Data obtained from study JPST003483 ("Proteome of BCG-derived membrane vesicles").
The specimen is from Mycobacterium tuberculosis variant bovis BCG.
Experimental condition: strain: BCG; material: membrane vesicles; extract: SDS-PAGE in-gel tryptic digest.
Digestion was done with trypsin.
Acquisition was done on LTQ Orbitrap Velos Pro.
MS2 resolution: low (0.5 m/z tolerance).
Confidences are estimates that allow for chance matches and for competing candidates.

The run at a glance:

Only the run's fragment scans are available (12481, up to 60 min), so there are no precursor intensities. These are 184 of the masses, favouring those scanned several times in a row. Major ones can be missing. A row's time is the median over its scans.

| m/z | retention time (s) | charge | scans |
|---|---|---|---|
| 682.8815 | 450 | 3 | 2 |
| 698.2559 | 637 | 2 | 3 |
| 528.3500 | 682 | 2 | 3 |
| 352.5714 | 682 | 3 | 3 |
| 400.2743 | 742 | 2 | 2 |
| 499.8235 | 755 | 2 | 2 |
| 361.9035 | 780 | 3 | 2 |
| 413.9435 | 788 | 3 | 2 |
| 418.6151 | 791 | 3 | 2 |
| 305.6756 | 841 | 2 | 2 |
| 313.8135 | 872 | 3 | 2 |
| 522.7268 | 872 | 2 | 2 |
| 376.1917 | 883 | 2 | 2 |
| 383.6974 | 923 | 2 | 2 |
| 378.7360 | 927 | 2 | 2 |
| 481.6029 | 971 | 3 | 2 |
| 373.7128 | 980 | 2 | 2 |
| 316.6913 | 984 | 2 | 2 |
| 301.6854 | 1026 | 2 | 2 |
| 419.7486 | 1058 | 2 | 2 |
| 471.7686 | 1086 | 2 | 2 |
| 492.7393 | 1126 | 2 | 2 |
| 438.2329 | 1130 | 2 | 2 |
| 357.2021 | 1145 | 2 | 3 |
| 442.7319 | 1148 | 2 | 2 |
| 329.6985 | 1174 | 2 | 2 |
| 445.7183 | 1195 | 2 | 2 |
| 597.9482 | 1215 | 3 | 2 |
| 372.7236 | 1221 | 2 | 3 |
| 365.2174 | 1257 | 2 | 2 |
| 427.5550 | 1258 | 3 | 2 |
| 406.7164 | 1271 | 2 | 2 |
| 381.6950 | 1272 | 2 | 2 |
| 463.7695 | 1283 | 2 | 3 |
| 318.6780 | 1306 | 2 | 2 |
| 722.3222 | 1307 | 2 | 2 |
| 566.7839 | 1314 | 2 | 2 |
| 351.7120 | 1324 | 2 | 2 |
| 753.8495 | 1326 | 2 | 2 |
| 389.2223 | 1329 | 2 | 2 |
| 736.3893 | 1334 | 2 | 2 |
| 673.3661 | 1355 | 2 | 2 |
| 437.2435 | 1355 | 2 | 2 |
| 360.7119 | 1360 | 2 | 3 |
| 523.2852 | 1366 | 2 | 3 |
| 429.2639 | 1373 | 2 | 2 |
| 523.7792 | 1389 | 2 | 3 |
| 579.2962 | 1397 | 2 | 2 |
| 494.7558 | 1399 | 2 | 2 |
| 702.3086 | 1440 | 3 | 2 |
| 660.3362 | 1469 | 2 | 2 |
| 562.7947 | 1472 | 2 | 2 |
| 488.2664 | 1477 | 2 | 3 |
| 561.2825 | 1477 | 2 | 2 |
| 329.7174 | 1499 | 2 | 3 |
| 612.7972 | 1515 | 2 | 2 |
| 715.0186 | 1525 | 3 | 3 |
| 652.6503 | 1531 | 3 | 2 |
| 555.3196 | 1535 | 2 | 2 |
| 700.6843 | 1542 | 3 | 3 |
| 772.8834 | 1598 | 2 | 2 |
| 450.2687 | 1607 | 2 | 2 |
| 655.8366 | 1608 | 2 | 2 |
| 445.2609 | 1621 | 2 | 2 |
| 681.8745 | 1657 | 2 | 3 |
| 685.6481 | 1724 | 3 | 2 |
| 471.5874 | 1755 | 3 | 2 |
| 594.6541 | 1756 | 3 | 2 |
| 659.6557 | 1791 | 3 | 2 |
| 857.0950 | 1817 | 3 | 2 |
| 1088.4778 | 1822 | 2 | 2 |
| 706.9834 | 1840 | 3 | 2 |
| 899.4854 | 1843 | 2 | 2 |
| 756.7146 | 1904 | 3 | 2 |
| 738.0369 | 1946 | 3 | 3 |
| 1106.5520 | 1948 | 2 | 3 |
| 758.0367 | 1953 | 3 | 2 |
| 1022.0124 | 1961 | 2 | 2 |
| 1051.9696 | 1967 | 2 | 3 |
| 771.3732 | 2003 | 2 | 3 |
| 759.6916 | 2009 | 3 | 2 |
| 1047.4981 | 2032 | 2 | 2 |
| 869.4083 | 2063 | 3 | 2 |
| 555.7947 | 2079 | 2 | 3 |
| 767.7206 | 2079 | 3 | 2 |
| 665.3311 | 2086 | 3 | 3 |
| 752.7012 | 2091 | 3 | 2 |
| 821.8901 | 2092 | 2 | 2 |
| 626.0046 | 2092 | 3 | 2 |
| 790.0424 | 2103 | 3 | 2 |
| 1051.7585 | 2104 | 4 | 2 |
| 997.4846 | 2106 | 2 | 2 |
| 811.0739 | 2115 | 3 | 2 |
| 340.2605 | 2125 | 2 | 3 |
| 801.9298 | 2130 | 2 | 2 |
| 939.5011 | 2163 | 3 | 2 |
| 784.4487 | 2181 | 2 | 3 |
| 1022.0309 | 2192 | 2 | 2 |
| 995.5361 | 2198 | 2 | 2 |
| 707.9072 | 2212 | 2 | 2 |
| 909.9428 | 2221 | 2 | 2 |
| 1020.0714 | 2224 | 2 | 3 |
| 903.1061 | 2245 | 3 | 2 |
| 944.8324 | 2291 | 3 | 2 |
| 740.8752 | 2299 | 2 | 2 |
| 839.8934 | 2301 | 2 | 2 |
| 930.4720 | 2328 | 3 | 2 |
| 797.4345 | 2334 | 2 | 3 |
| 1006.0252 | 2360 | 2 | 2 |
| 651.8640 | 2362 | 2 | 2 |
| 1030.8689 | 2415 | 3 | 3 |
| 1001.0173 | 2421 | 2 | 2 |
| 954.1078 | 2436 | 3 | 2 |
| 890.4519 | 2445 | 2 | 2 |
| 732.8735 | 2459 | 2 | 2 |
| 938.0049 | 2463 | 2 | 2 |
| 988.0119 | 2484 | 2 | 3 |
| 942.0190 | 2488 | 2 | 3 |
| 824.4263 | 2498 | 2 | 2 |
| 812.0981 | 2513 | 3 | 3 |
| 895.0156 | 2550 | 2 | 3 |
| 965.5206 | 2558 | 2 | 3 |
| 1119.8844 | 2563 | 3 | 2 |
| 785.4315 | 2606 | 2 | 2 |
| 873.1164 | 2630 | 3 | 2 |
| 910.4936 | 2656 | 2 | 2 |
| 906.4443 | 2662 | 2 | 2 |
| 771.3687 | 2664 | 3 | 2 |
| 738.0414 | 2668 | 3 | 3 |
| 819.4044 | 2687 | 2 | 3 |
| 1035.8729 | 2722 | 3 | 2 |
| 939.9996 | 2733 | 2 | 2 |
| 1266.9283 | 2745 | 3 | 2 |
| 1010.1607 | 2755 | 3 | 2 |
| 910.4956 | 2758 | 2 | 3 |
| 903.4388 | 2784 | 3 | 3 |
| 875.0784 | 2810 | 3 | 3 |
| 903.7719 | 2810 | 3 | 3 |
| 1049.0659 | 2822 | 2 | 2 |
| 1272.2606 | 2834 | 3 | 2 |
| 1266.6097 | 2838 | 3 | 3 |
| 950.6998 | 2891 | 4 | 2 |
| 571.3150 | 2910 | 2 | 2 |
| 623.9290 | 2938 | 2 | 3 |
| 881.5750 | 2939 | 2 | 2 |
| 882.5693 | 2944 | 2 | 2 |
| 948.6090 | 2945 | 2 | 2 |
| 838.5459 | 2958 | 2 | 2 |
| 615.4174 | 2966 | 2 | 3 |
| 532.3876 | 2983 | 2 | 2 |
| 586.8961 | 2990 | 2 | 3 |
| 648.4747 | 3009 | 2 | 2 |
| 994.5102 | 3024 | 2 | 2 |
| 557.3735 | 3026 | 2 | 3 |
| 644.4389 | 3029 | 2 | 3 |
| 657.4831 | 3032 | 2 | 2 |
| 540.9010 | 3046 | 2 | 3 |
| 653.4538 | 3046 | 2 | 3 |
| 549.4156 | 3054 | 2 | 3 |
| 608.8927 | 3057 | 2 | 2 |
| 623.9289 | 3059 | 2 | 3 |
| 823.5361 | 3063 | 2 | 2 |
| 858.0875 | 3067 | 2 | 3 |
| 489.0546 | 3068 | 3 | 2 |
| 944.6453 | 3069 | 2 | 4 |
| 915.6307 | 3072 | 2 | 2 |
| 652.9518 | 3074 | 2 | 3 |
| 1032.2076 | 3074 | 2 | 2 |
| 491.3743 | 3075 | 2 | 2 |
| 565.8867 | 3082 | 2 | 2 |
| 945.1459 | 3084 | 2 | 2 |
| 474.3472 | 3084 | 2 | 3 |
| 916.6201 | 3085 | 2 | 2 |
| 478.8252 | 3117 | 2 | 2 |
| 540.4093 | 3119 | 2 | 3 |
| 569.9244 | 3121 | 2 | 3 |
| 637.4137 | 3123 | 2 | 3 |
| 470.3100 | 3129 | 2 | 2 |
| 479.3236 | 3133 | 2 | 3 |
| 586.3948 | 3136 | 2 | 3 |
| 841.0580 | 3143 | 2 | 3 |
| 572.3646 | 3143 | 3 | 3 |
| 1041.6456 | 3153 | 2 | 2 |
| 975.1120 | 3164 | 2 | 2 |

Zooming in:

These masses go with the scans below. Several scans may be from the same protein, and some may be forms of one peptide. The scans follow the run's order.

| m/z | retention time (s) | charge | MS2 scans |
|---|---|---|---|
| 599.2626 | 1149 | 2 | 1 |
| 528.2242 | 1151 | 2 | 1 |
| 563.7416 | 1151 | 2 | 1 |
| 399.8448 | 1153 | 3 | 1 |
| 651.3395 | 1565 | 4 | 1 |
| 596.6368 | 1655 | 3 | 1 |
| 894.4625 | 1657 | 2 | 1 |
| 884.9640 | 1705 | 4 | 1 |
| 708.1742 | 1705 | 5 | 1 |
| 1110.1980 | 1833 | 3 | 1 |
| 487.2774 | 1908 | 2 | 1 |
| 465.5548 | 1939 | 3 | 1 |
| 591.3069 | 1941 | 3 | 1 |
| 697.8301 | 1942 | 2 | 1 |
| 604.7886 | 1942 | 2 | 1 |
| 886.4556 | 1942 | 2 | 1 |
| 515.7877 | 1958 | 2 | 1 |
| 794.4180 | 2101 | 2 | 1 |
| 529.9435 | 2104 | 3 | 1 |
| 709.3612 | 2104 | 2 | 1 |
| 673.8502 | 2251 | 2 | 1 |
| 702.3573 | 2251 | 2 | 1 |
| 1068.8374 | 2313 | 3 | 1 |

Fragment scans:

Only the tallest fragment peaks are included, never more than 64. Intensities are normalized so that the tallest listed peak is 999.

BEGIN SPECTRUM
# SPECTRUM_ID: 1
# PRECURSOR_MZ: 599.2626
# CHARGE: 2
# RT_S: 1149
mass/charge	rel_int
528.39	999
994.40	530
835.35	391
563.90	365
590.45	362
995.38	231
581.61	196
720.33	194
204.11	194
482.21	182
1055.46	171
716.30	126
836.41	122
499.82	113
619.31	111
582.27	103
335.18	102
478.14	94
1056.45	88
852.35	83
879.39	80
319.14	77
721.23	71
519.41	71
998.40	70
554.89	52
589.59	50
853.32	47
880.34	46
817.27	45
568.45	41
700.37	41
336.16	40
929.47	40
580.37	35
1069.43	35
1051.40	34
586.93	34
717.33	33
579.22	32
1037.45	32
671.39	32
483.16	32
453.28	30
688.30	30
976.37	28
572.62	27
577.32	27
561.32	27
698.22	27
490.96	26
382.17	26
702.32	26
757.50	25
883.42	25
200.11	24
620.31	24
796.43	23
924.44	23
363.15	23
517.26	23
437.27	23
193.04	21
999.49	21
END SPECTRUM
Top hit: AAGYDTHYDGK
Estimated probability: 99%
From: Choline-sulfatase (betC, A0A0E7ZCA2)
Assignments: 200.11 is b3; 204.11 is y2; 319.14 is y3; 335.18 is a4; 363.15 is b4; 478.14 is b5; 482.21 is y4; 483.16 is y4 iso1; 499.82 is y8++; 528.39 is y9++; 561.32 is b6-H2O; 563.90 is y10++; 579.22 is b6; 590.45 is prec-H2O++; 619.31 is y5; 620.31 is y5 iso1; 688.30 is a7; 698.22 is b7-H2O; 702.32 is y6-H2O; 716.30 is b7; 717.33 is b7 iso1; 720.33 is y6; 721.23 is y6 iso1; 817.27 is y7-H2O; 835.35 is y7; 836.41 is y7 iso1; 879.39 is b8; 880.34 is b8 iso1; 976.37 is b9-H2O; 994.40 is b9; 995.38 is b9 iso1; 998.40 is y8; 999.49 is y8 iso1; 1037.45 is y9-H2O; 1051.40 is b10; 1055.46 is y9; 1056.45 is y9 iso1

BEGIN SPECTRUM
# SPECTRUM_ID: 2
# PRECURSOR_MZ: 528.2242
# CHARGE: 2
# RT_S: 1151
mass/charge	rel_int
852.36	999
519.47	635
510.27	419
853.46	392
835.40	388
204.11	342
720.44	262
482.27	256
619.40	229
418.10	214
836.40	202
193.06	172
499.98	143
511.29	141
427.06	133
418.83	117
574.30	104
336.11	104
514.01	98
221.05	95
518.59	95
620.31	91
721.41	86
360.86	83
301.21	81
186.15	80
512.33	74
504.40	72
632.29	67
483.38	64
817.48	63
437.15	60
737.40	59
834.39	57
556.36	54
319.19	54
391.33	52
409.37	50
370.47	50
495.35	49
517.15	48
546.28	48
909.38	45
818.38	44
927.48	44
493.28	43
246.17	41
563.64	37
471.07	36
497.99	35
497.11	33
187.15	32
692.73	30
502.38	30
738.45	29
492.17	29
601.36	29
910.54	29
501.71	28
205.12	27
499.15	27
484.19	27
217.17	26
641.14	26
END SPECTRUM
Relative to scan 1, this peptide measures about 142.08 Da lighter. Shared peaks include scan 1's y2, y3, y4, y5, y6, y7 and y8++. Moved by the same mass: scan 1's b4 to 221.05 (b2 here), b5 to 336.11 (b3 here), b6 to 437.15 (b4 here), b7 to 574.30 (b5 here), b8 to 737.40 (b6 here).
Top hit: GYDTHYDGK
Estimated probability: 99%
From: Choline-sulfatase (betC, A0A0E7ZCA2)
Assignments: 186.15 is y2-H2O; 193.06 is a2; 204.11 is y2; 221.05 is b2; 301.21 is y3-H2O or y5-H2O++; 319.19 is y3; 336.11 is b3; 360.86 is y6++; 437.15 is b4; 482.27 is y4; 483.38 is y4 iso1; 499.98 is y8++; 519.47 is prec-H2O++; 546.28 is a5; 574.30 is b5; 601.36 is y5-H2O; 619.40 is y5; 620.31 is y5 iso1; 720.44 is y6; 721.41 is y6 iso1; 737.40 is b6; 738.45 is b6 iso1; 817.48 is y7-H2O; 834.39 is b7-H2O; 835.40 is y7; 836.40 is y7 iso1; 852.36 is b7; 853.46 is b7 iso1; 909.38 is b8; 910.54 is b8 iso1

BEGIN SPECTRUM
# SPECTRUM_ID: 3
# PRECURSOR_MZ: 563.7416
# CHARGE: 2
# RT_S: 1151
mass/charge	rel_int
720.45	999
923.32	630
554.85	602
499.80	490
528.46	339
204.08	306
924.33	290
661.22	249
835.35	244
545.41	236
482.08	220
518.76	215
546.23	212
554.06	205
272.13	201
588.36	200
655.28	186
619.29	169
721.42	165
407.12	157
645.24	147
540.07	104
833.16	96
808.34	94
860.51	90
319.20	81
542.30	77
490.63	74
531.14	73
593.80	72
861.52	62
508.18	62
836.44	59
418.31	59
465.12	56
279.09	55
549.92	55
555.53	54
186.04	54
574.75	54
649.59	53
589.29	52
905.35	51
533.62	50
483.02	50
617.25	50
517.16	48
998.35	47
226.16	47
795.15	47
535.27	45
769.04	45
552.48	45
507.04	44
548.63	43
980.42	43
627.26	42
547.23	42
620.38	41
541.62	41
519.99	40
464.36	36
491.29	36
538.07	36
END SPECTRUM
Compared with scan 2, the neutral mass is about 71.03 Da heavier. Recurring here: scan 2's y2, y3, y4, y5, y6, y7 and y8++. Shifted by that mass: scan 2's b3 to 407.12 (b4 here), b4 to 508.18 (b5 here), b5 to 645.24 (b6 here), b6 to 808.34 (b7 here), b7 to 923.32 (b8 here).
Top hit: AGYDTHYDGK
Estimated probability: 99%
From: Choline-sulfatase (betC, A0A0E7ZCA2)
Assignments: 186.04 is y2-H2O; 204.08 is y2; 319.20 is y3; 407.12 is b4; 465.12 is y4-NH3; 482.08 is y4; 483.02 is y4 iso1; 499.80 is y8++; 508.18 is b5; 528.46 is y9++; 554.85 is prec-H2O++; 617.25 is a6; 619.29 is y5; 620.38 is y5 iso1; 627.26 is b6-H2O; 645.24 is b6; 720.45 is y6; 721.42 is y6 iso1; 808.34 is b7; 835.35 is y7; 836.44 is y7 iso1; 905.35 is b8-H2O; 923.32 is b8; 924.33 is b8 iso1; 998.35 is y8

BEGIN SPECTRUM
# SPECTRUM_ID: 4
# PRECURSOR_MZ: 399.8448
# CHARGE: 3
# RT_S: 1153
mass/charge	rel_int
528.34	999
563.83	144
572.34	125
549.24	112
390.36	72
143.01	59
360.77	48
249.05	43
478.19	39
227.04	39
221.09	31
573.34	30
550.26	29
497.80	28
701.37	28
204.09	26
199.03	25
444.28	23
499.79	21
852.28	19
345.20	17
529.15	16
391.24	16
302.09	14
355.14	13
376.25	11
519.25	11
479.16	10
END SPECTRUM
Same neutral mass as scan 1, at another charge and at about the same time. Recurring here: that scan's b5, y2, y8++, y9++ and y10++.
Top hit: AAGYDTHYDGK
Estimated probability: 99%
From: Choline-sulfatase (betC, A0A0E7ZCA2)
Assignments: 143.01 is b2; 204.09 is y2; 360.77 is y6++; 478.19 is b5; 479.16 is b5 iso1; 497.80 is b9++; 499.79 is y8++; 528.34 is y9++; 563.83 is y10++

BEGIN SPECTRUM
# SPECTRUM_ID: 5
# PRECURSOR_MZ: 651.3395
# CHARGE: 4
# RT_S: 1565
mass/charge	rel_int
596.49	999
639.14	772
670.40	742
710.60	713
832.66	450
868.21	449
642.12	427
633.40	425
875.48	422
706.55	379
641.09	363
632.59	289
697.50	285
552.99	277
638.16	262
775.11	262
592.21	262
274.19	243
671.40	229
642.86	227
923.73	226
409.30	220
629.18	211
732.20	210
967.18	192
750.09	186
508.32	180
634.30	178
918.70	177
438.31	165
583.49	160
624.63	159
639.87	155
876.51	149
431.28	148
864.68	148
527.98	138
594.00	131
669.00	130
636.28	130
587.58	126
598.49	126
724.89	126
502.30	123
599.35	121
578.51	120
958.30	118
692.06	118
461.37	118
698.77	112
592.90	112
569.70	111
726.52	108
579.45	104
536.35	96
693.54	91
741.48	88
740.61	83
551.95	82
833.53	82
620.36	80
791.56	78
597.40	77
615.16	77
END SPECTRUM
Top hit: PPHVPAAPTADEDLSTKPAAQVAYR
Estimated probability: 99%
From: Choline-sulfatase (betC, A0A0E7ZCA2)
Assignments: 409.30 is y3; 431.28 is b4; 508.32 is y4; 527.98 is b11++; 552.99 is y10++; 592.21 is b12++; 596.49 is y11++; 636.28 is y5; 641.09 is b13-H2O++; 670.40 is b7; 671.40 is b7 iso1; 706.55 is b14++; 710.60 is y13++; 750.09 is b15++; 775.11 is y14++; 791.56 is b16-H2O++; 832.66 is y15++; 864.68 is b17++; 868.21 is y16++; 875.48 is y8; 876.51 is y8 iso1; 918.70 is y17++; 967.18 is y18++

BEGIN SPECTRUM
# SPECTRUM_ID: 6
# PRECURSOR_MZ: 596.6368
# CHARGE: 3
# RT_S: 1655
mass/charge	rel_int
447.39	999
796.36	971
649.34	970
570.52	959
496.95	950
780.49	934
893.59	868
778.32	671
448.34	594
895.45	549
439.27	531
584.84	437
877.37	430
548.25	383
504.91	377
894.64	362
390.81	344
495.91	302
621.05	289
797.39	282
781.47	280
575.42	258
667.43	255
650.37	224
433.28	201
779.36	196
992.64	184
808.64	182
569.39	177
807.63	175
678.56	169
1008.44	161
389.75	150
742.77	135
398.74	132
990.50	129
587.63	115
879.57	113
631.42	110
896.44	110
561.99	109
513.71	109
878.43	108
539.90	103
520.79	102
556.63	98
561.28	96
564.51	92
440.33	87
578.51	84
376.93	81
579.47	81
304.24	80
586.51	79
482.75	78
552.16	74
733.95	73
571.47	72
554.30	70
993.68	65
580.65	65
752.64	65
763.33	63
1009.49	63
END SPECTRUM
Top hit: ANRPDIIIVM(ox)TDEER
Estimated probability: 99%
From: Choline-sulfatase (betC, A0A0E7ZCA2)
Assignments: 304.24 is y2; 390.81 is b7++; 398.74 is y6++; 433.28 is y3; 439.27 is b4; 440.33 is b4 iso1; 447.39 is b8++; 496.95 is b9++; 504.91 is y8++; 548.25 is y4; 554.30 is b5; 561.28 is y9++ or b10-H2O++; 570.52 is b10++; 621.05 is b11++; 649.34 is y5; 667.43 is b6; 678.56 is b12++; 733.95 is b13-H2O++; 780.49 is b7; 781.47 is b7 iso1; 796.36 is y6; 797.39 is y6 iso1; 807.63 is b14++; 893.59 is b8; 894.64 is b8 iso1; 895.45 is y7; 896.44 is y7 iso1; 990.50 is y8-H2O; 992.64 is b9; 993.68 is b9 iso1; 1008.44 is y8; 1009.49 is y8 iso1

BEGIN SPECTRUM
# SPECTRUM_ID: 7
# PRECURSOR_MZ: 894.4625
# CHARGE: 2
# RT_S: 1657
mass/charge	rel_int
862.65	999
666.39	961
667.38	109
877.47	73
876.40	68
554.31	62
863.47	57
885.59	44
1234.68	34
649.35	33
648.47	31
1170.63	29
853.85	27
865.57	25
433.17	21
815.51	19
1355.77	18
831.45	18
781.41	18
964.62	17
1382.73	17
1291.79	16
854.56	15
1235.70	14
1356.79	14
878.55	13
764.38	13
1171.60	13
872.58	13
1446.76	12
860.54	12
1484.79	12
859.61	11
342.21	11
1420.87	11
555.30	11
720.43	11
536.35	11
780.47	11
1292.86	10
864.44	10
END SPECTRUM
The same neutral mass as scan 6, in a different charge state and at about the same time. Recurring here: that scan's b5, b6, b7 and y3.
Top hit: ANRPDIIIVM(ox)TDEER
Estimated probability: 90%
From: Choline-sulfatase (betC, A0A0E7ZCA2)
Assignments: 433.17 is y3; 554.31 is b5; 555.30 is b5 iso1; 666.39 is y11-H2O++; 667.38 is b6; 780.47 is b7; 865.57 is a8; 876.40 is b8-NH3; 877.47 is y7-H2O; 878.55 is y7-H2O iso1; 885.59 is prec-H2O++; 1234.68 is y10; 1235.70 is y10 iso1; 1355.77 is b12; 1356.79 is b12 iso1; 1484.79 is b13

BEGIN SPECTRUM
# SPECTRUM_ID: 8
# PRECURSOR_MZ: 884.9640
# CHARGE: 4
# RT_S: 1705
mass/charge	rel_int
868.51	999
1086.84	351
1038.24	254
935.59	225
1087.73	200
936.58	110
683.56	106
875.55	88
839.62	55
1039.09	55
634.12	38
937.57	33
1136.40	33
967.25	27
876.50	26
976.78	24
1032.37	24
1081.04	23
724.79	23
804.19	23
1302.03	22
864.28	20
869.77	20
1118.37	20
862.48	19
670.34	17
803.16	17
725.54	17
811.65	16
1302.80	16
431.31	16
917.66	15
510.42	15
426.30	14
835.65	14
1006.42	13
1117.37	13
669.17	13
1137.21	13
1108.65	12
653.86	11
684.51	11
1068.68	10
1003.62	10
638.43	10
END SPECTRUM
Top hit: SPLKPSPLDPPHVPAAPTADEDLSTKPAAQVAYR
Estimated probability: 90%
From: Choline-sulfatase (betC, A0A0E7ZCA2)
Assignments: 634.12 is b12++; 683.56 is b13++; 724.79 is y21+++; 868.51 is y25+++; 875.55 is y8; 876.50 is y8 iso1; 935.59 is b9; 936.58 is b9 iso1; 967.25 is y18++; 976.78 is y28+++; 1038.24 is y20++ or y30+++; 1086.84 is y21++; 1136.40 is y22++; 1302.03 is y25++

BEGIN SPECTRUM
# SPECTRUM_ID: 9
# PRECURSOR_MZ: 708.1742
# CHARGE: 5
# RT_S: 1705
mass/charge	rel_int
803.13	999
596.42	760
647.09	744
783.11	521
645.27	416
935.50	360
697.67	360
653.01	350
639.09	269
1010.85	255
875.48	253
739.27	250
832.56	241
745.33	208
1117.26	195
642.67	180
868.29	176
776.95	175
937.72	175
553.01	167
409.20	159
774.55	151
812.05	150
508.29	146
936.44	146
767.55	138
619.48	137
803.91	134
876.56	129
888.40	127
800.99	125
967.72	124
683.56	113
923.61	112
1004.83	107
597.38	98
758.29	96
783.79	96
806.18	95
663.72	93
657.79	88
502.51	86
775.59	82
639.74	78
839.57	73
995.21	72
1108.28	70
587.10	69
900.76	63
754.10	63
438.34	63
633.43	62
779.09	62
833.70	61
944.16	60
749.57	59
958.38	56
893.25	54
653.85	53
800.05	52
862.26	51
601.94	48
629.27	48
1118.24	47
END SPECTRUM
Same neutral mass as scan 8, at another charge and at about the same time. The peaks in common include scan 8's b9, b13++ and y8.
Top hit: SPLKPSPLDPPHVPAAPTADEDLSTKPAAQVAYR
Estimated probability: 99%
From: Choline-sulfatase (betC, A0A0E7ZCA2)
Assignments: 409.20 is y3; 438.34 is y8++; 502.51 is y9++; 508.29 is y4; 553.01 is y10++; 596.42 is y11++; 645.27 is y18+++; 653.01 is y12++; 683.56 is b13++; 745.33 is b22+++; 767.55 is b15++; 783.11 is b23+++; 803.13 is b16++; 812.05 is b24+++; 832.56 is y15++; 868.29 is y25+++ or y16++; 875.48 is y8; 876.56 is y8 iso1; 888.40 is b26+++; 935.50 is b9; 936.44 is b9 iso1; 937.72 is b19++; 995.21 is b20++; 1010.85 is b30+++; 1117.26 is b22++

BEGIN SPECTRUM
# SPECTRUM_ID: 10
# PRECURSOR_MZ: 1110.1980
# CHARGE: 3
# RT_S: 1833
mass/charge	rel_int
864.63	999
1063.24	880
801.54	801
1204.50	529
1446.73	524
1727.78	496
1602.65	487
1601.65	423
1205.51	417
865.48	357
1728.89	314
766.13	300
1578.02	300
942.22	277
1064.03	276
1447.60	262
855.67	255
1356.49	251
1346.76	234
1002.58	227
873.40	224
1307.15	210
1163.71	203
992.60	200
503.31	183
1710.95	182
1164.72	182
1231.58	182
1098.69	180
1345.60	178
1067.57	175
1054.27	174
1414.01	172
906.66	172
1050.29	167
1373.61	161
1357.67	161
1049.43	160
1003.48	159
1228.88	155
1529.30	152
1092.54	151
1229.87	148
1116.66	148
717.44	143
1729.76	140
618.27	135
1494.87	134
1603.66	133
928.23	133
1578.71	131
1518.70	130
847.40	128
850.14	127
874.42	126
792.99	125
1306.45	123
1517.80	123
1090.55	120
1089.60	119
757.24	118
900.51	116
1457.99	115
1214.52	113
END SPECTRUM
Top hit: WHISHADLEDPATGAPLATNDNEGVVDSAAVR
Estimated probability: 98%
From: Choline-sulfatase (betC, A0A0E7ZCA2)
Assignments: 503.31 is y5; 618.27 is y6; 717.44 is y7; 766.13 is b14++; 801.54 is b15++; 847.40 is b7; 850.14 is b16++; 864.63 is y17++; 873.40 is y9; 874.42 is y9 iso1; 906.66 is b17++; 942.22 is b18++; 992.60 is b19++; 1002.58 is y10; 1003.48 is y10 iso1; 1049.43 is b20++; 1063.24 is y22++; 1089.60 is b9; 1116.66 is y11; 1204.50 is b10; 1205.51 is b10 iso1; 1214.52 is y12-NH3; 1228.88 is b23++; 1231.58 is y12; 1306.45 is b25++; 1345.60 is y13; 1356.49 is b26++; 1414.01 is b27++; 1446.73 is y14 or y29++; 1517.80 is y15; 1518.70 is y15 iso1; 1578.02 is b31++; 1601.65 is b15; 1602.65 is b15 iso1; 1727.78 is y17; 1728.89 is y17 iso1

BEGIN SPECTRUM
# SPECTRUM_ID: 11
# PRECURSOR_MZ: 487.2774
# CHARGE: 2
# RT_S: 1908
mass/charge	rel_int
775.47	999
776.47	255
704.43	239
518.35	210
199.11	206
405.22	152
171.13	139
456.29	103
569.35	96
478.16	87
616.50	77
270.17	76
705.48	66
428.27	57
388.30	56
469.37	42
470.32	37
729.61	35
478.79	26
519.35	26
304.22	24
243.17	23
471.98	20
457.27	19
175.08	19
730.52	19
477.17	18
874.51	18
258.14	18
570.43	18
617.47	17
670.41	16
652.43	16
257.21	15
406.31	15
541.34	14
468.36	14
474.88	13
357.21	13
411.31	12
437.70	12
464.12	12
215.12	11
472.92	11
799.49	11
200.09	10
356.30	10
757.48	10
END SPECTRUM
Top hit: VVAWLTER
Estimated probability: 99%
From: Choline-sulfatase (betC, A0A0E7ZCA2)
Assignments: 171.13 is a2; 199.11 is b2; 270.17 is b3; 304.22 is y2; 405.22 is y3; 406.31 is y3 iso1; 428.27 is a4; 456.29 is b4; 457.27 is b4 iso1; 478.16 is prec-H2O++; 518.35 is y4; 519.35 is y4 iso1; 569.35 is b5; 570.43 is b5 iso1; 704.43 is y5; 705.48 is y5 iso1; 775.47 is y6; 776.47 is y6 iso1

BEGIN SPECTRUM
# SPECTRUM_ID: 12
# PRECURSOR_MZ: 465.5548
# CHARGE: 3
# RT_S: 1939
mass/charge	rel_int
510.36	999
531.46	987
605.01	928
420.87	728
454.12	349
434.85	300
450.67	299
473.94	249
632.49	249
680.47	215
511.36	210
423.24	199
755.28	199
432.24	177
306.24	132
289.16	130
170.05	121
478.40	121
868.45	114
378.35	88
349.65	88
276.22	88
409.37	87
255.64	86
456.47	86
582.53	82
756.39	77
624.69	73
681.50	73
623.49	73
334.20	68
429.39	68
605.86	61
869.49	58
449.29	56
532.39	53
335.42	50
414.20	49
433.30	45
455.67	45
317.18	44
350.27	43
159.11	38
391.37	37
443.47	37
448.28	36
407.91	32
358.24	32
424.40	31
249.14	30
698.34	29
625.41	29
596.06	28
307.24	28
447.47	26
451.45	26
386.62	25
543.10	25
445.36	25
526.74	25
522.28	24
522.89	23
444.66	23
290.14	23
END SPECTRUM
Top hit: WFDEHGISFTR
Estimated probability: 99%
From: Choline-sulfatase (betC, A0A0E7ZCA2)
Assignments: 255.64 is y4++; 276.22 is y2; 306.24 is a2; 334.20 is b2; 358.24 is b5++; 409.37 is y7++; 423.24 is y3; 424.40 is y3 iso1; 443.47 is b7++; 449.29 is b3; 473.94 is y8++; 510.36 is y4; 511.36 is y4 iso1; 531.46 is y9++; 605.01 is y10++; 623.49 is y5; 680.47 is y6; 681.50 is y6 iso1

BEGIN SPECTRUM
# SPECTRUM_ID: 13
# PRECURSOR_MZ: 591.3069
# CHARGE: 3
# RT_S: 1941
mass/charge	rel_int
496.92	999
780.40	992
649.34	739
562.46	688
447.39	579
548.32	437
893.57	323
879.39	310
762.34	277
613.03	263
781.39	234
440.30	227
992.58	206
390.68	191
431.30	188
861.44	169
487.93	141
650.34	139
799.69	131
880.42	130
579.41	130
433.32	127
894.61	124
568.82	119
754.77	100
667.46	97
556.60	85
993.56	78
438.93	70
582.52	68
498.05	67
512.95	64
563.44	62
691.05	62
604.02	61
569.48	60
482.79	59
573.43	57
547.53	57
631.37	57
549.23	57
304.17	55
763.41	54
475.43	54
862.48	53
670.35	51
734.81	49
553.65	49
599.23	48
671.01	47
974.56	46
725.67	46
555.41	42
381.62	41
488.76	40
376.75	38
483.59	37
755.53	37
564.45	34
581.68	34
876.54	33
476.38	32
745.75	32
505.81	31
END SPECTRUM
Against scan 6, the neutral mass is about 15.99 Da lighter. Recurring here: scan 6's b8, b8++, y2, y3, y4 and y5. Shifted by that mass, divided by the ion's charge: scan 6's b10++ to 562.46, b11++ to 613.03, b14++ to 799.69, y6 to 780.40, y7 to 879.39.
Top hit: ANRPDIIIVMTDEER
Estimated probability: 99%
From: Choline-sulfatase (betC, A0A0E7ZCA2)
Assignments: 304.17 is y2; 390.68 is b7++ or y6++; 431.30 is y7-H2O++; 433.32 is y3; 440.30 is y7++; 447.39 is b8++; 487.93 is b9-H2O++ or y8-H2O++; 496.92 is y8++ or b9++; 548.32 is y4; 549.23 is y4 iso1; 562.46 is b10++; 613.03 is b11++; 631.37 is y5-H2O; 649.34 is y5; 650.34 is y5 iso1; 667.46 is b6 or y11++; 762.34 is y6-H2O or b7-H2O; 780.40 is y6; 781.39 is y6 iso1; 799.69 is b14++; 861.44 is y7-H2O; 862.48 is y7-H2O iso1; 879.39 is y7; 880.42 is y7 iso1; 893.57 is b8; 894.61 is b8 iso1; 992.58 is y8 or b9

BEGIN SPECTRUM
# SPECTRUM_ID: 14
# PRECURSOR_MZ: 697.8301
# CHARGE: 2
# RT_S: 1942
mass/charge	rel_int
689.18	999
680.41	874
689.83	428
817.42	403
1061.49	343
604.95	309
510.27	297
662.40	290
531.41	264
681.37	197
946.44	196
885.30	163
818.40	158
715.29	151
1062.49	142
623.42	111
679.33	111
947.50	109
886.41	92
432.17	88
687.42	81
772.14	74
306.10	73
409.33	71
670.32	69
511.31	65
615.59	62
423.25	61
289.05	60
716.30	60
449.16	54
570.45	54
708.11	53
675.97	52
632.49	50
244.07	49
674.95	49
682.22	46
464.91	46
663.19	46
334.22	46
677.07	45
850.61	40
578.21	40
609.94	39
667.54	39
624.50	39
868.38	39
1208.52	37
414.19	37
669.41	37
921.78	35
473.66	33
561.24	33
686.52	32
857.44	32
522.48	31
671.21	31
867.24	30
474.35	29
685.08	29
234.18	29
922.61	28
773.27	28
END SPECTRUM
Same neutral mass as scan 12, at another charge and at about the same time. Recurring here: scan 12's b3, y3, y4, y5, y6, y7++, y9++ and y10++.
Top hit: WFDEHGISFTR
Estimated probability: 99%
From: Choline-sulfatase (betC, A0A0E7ZCA2)
Assignments: 306.10 is a2; 334.22 is b2; 409.33 is y7++; 423.25 is y3; 432.17 is b3-NH3; 449.16 is b3; 510.27 is y4; 511.31 is y4 iso1; 531.41 is y9++; 578.21 is b4; 604.95 is y10++; 623.42 is y5; 624.50 is y5 iso1; 662.40 is y6-H2O; 680.41 is y6; 681.37 is y6 iso1; 689.18 is prec-H2O++; 715.29 is b5; 716.30 is b5 iso1; 817.42 is y7; 818.40 is y7 iso1; 885.30 is b7; 886.41 is b7 iso1; 946.44 is y8; 947.50 is y8 iso1; 1061.49 is y9; 1062.49 is y9 iso1; 1208.52 is y10

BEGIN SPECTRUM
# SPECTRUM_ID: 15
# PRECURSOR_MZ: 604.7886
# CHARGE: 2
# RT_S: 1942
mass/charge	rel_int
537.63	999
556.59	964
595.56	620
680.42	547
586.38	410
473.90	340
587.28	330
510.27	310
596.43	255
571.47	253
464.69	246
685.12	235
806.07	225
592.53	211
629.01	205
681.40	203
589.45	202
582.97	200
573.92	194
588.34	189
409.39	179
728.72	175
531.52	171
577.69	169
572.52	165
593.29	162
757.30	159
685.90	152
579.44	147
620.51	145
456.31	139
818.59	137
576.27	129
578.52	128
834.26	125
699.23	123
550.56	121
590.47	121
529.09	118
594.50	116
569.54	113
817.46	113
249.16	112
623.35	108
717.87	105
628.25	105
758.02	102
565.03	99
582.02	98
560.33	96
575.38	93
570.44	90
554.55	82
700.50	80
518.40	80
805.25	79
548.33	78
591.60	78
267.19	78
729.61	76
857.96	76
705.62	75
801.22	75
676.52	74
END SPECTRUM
Against scan 12, this peptide measures about 186.08 Da lighter. The peaks in common include scan 12's y4, y5, y6, y7++, y8++ and y9++.
Top hit: FDEHGISFTR
Estimated probability: 99%
From: Choline-sulfatase (betC, A0A0E7ZCA2)
Assignments: 409.39 is y7++; 473.90 is y8++; 510.27 is y4; 529.09 is b4; 531.52 is y9++; 586.38 is b5; 595.56 is prec-H2O++; 623.35 is y5; 680.42 is y6; 699.23 is b6; 817.46 is y7

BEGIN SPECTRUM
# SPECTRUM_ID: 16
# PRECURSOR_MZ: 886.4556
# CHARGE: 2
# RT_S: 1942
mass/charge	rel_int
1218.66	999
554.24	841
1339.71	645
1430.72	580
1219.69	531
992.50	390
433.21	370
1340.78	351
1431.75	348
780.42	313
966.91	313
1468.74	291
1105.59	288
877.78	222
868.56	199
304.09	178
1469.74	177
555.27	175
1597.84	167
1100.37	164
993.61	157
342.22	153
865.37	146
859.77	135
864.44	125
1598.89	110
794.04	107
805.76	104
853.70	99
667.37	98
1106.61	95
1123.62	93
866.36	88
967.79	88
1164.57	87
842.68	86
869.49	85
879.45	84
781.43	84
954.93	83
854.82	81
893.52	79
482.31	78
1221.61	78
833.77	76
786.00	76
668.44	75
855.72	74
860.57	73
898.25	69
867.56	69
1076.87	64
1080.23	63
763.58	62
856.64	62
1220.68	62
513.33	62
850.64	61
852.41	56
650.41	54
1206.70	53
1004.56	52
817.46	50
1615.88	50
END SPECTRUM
Same neutral mass as scan 13, in a different charge state and at about the same time. Recurring here: that scan's b8, y2, y3 and y7.
Top hit: ANRPDIIIVMTDEER
Estimated probability: 99%
From: Choline-sulfatase (betC, A0A0E7ZCA2)
Assignments: 304.09 is y2; 342.22 is b3; 433.21 is y3; 554.24 is b5; 555.27 is b5 iso1; 650.41 is b6-NH3; 667.37 is b6; 780.42 is b7 or y6; 794.04 is y13++; 877.78 is prec-H2O++; 879.45 is y7; 893.52 is b8; 992.50 is y8; 993.61 is y8 iso1; 1105.59 is y9; 1123.62 is b10; 1206.70 is b11-H2O; 1218.66 is y10; 1219.69 is y10 iso1; 1339.71 is b12; 1340.78 is b12 iso1; 1430.72 is y12; 1431.75 is y12 iso1; 1468.74 is b13; 1469.74 is b13 iso1; 1597.84 is b14; 1598.89 is b14 iso1

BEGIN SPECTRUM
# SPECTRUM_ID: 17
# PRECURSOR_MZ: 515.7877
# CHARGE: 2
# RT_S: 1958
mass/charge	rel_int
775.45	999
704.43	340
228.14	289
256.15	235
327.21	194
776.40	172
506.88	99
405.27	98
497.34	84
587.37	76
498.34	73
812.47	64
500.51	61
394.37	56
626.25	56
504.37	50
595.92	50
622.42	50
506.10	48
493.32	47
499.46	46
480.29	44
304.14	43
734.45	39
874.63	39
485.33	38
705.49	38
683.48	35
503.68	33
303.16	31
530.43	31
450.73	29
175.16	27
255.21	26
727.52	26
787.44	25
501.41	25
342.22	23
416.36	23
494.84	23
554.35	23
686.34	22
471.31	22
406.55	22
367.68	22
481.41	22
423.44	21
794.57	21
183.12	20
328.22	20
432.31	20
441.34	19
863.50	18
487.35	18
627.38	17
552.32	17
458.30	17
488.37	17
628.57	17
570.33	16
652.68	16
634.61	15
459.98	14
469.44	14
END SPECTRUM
Relative to scan 11, this peptide measures about 57.02 Da heavier. The peaks in common include scan 11's y2, y3, y5 and y6. Moved by the same mass: scan 11's b2 to 256.15, b3 to 327.21.
Top hit: (cam)-VVAWLTER
Estimated probability: 85%
Next best: other [15%]
From: Choline-sulfatase (betC, A0A0E7ZCA2)
Assignments: 175.16 is y1; 228.14 is a2; 256.15 is b2; 304.14 is y2; 327.21 is b3; 405.27 is y3; 485.33 is a4; 506.88 is prec-H2O++; 686.34 is y5-H2O; 704.43 is y5; 705.49 is y5 iso1; 727.52 is b6; 775.45 is y6; 776.40 is y6 iso1

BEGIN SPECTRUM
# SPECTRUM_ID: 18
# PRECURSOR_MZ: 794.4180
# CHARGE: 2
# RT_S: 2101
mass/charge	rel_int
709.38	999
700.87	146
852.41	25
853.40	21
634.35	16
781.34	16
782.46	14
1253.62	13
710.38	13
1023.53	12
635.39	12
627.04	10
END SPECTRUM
Top hit: AVPPYESAEVLAWR
Estimated probability: 60%
Next best: other [40%]
From: Choline-sulfatase (betC, A0A0E7ZCA2), if the peptide is right
Assignments: 709.38 is y12++

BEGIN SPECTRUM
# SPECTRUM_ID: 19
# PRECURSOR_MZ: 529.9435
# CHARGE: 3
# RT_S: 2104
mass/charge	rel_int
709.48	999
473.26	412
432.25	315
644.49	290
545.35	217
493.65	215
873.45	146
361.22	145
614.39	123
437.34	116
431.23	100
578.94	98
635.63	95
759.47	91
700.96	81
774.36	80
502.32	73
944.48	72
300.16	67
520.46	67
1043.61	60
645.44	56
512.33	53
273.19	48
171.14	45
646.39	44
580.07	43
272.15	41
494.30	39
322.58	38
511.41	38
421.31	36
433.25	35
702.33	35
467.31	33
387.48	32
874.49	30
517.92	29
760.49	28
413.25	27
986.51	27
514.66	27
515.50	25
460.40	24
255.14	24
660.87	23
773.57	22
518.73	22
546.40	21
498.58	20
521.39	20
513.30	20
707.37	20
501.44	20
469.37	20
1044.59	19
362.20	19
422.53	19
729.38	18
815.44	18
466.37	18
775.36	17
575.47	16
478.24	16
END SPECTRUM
Top hit: AVPPYESAEVLAWR
Estimated probability: 99%
From: Choline-sulfatase (betC, A0A0E7ZCA2)
Assignments: 171.14 is b2; 273.19 is y4++; 361.22 is y2; 362.20 is y2 iso1; 432.25 is y3; 433.25 is y3 iso1; 545.35 is y4; 546.40 is y4 iso1; 578.94 is b11++; 614.39 is b12++; 644.49 is y5; 645.44 is y5 iso1; 660.87 is y11++; 709.48 is y12++; 773.57 is y6; 815.44 is b8; 944.48 is b9; 1043.61 is b10; 1044.59 is b10 iso1

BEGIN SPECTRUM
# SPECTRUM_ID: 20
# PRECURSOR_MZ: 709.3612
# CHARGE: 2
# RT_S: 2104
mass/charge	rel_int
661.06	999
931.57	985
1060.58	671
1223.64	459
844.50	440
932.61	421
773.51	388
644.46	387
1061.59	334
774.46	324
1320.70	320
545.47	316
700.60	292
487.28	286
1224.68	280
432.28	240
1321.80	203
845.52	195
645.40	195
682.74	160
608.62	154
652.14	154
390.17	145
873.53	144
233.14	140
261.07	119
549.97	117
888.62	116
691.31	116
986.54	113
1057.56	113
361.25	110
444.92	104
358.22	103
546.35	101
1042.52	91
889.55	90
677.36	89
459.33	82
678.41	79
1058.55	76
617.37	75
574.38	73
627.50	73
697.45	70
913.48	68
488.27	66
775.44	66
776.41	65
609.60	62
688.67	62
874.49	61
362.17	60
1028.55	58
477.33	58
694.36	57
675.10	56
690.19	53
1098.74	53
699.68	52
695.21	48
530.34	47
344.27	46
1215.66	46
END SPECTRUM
Relative to scan 19, this peptide measures about 170.10 Da lighter. Recurring here: that scan's y2, y3, y4, y5, y6 and y11++. Shifted by that mass: scan 19's b10 to 873.53 (b8 here).
Top hit: PPYESAEVLAWR
Estimated probability: 99%
From: Choline-sulfatase (betC, A0A0E7ZCA2)
Assignments: 344.27 is y2-NH3; 358.22 is b3; 361.25 is y2; 432.28 is y3; 459.33 is a4; 487.28 is b4; 488.27 is b4 iso1; 545.47 is y4; 574.38 is b5; 617.37 is a6; 644.46 is y5; 661.06 is y11++; 700.60 is prec-H2O++; 773.51 is y6; 844.50 is y7; 845.52 is y7 iso1; 873.53 is b8; 874.49 is b8 iso1; 913.48 is y8-H2O; 931.57 is y8; 932.61 is y8 iso1; 986.54 is b9; 1042.52 is y9-H2O; 1057.56 is b10; 1058.55 is b10 iso1; 1060.58 is y9; 1061.59 is y9 iso1; 1215.66 is a11; 1223.64 is y10; 1224.68 is y10 iso1; 1320.70 is y11; 1321.80 is y11 iso1

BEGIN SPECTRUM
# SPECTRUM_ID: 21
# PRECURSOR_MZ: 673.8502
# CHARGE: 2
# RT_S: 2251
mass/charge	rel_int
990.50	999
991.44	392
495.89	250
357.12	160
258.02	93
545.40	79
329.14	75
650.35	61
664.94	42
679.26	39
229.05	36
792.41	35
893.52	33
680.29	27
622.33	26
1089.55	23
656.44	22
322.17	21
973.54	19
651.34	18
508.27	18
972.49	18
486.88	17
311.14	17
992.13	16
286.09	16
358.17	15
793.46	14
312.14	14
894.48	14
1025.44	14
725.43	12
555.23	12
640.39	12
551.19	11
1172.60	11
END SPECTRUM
Top hit: AGEVPTLGNWFR
Estimated probability: 99%
From: Choline-sulfatase (betC, A0A0E7ZCA2)
Assignments: 258.02 is b3; 322.17 is y2; 329.14 is a4; 357.12 is b4; 358.17 is b4 iso1; 495.89 is y8++; 508.27 is y3; 545.40 is y9++; 555.23 is b6; 622.33 is y4; 650.35 is b7-H2O; 651.34 is b7-H2O iso1; 664.94 is prec-H2O++; 679.26 is y5; 792.41 is y6; 793.46 is y6 iso1; 893.52 is y7; 894.48 is y7 iso1; 990.50 is y8; 991.44 is y8 iso1; 1025.44 is b10; 1089.55 is y9; 1172.60 is b11

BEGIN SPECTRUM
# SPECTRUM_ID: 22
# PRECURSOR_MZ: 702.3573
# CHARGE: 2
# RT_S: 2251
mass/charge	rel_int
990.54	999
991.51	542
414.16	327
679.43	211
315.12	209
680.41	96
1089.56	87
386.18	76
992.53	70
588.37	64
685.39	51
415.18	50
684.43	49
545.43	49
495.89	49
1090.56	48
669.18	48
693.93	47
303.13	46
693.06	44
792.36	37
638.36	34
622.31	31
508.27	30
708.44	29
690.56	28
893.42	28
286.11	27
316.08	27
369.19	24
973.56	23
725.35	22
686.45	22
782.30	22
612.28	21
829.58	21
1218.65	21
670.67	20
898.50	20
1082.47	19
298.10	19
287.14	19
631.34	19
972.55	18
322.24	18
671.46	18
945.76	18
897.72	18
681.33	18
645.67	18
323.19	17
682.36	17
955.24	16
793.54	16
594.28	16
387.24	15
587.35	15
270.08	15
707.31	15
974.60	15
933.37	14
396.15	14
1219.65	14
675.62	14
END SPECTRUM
Relative to scan 21, the neutral mass is about 57.01 Da heavier. Recurring here: scan 21's y4, y5, y6, y7, y8, y8++, y9 and y9++. Shifted by that mass: scan 21's b3 to 315.12, b4 to 414.16, b6 to 612.28.
Top hit: (cam)-AGEVPTLGNWFR
Estimated probability: 85%
Next best: other [15%]
From: Choline-sulfatase (betC, A0A0E7ZCA2)
Assignments: 315.12 is b3; 386.18 is a4; 414.16 is b4; 415.18 is b4 iso1; 495.89 is y8++; 508.27 is y3; 545.43 is y9++; 612.28 is b6; 622.31 is y4; 638.36 is y11++; 679.43 is y5; 680.41 is y5 iso1; 725.35 is b7; 782.30 is b8; 792.36 is y6; 793.54 is y6 iso1; 893.42 is y7; 973.56 is y8-NH3; 974.60 is y8-NH3 iso1; 990.54 is y8; 991.51 is y8 iso1; 1089.56 is y9; 1090.56 is y9 iso1; 1218.65 is y10; 1219.65 is y10 iso1

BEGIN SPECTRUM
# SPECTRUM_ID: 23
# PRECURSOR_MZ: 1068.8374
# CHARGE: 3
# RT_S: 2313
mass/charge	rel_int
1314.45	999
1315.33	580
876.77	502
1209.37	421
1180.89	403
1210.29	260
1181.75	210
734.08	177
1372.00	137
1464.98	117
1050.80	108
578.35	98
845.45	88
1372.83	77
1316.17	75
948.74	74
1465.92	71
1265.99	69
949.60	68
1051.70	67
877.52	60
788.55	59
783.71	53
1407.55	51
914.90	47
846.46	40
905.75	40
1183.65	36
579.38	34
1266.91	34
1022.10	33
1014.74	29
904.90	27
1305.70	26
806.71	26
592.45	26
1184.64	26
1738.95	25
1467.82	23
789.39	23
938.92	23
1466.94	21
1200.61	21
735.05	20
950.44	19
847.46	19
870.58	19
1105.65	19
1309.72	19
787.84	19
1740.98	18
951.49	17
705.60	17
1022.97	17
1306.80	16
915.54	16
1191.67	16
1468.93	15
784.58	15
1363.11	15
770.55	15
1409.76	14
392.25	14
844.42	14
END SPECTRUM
Top hit: YLDADPLGPYGFSGWVGPEPHGAGLANSGFR
Estimated probability: 90%
From: Choline-sulfatase (betC, A0A0E7ZCA2)
Assignments: 578.35 is b5; 579.38 is b5 iso1; 592.45 is y12++; 734.08 is y15++; 783.71 is y16++; 788.55 is b7; 789.39 is b7 iso1; 806.71 is y24+++; 845.45 is b8; 846.46 is b8 iso1; 876.77 is y17++ or y26+++; 904.90 is y18++; 948.74 is y19++; 1014.74 is y30+++; 1022.10 is y20++; 1050.80 is y21++; 1105.65 is b10; 1180.89 is y23++; 1183.65 is y12; 1184.64 is y12 iso1; 1209.37 is y24++; 1265.99 is y25++; 1309.72 is b12; 1314.45 is y26++; 1372.00 is y27++; 1407.55 is y28++; 1464.98 is y29++; 1738.95 is b16

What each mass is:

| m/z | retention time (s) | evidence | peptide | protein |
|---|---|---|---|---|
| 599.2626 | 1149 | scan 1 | AAGYDTHYDGK | betC |
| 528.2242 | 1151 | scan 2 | GYDTHYDGK | betC |
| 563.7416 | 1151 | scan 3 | AGYDTHYDGK | betC |
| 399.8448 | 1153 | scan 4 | AAGYDTHYDGK | betC |
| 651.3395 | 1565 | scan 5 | PPHVPAAPTADEDLSTKPAAQVAYR | betC |
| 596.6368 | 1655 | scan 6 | ANRPDIIIVM(ox)TDEER | betC |
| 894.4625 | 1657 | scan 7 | ANRPDIIIVM(ox)TDEER | betC |
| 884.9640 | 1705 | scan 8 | SPLKPSPLDPPHVPAAPTADEDLSTKPAAQVAYR | betC |
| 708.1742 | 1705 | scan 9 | SPLKPSPLDPPHVPAAPTADEDLSTKPAAQVAYR | betC |
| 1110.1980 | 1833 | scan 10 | WHISHADLEDPATGAPLATNDNEGVVDSAAVR | betC |
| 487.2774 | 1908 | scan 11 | VVAWLTER | betC |
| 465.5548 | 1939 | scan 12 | WFDEHGISFTR | betC |
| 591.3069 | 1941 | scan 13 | ANRPDIIIVMTDEER | betC |
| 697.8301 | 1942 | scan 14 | WFDEHGISFTR | betC |
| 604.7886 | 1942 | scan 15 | FDEHGISFTR | betC |
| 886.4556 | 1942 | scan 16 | ANRPDIIIVMTDEER | betC |
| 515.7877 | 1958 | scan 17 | (cam)-VVAWLTER | betC |
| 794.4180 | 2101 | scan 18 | AVPPYESAEVLAWR (uncertain) | betC, if the peptide is right |
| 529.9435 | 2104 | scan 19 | AVPPYESAEVLAWR | betC |
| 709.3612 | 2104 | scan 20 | PPYESAEVLAWR | betC |
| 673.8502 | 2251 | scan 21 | AGEVPTLGNWFR | betC |
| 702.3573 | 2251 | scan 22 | (cam)-AGEVPTLGNWFR | betC |
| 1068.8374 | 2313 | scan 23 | YLDADPLGPYGFSGWVGPEPHGAGLANSGFR | betC |

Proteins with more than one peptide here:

- Scans 1, 2, 3, 4, 5, 6, 7, 8, 9, 10, 11, 12, 13, 14, 15, 16, 17, 19, 20, 21, 22 and 23: 14 peptides of Choline-sulfatase (betC, A0A0E7ZCA2). These scans cover residues 2-30, 39-49, 95-149, 151-181, 190-197 and 234-267 of its 603 residues. Scan 18 may belong here too.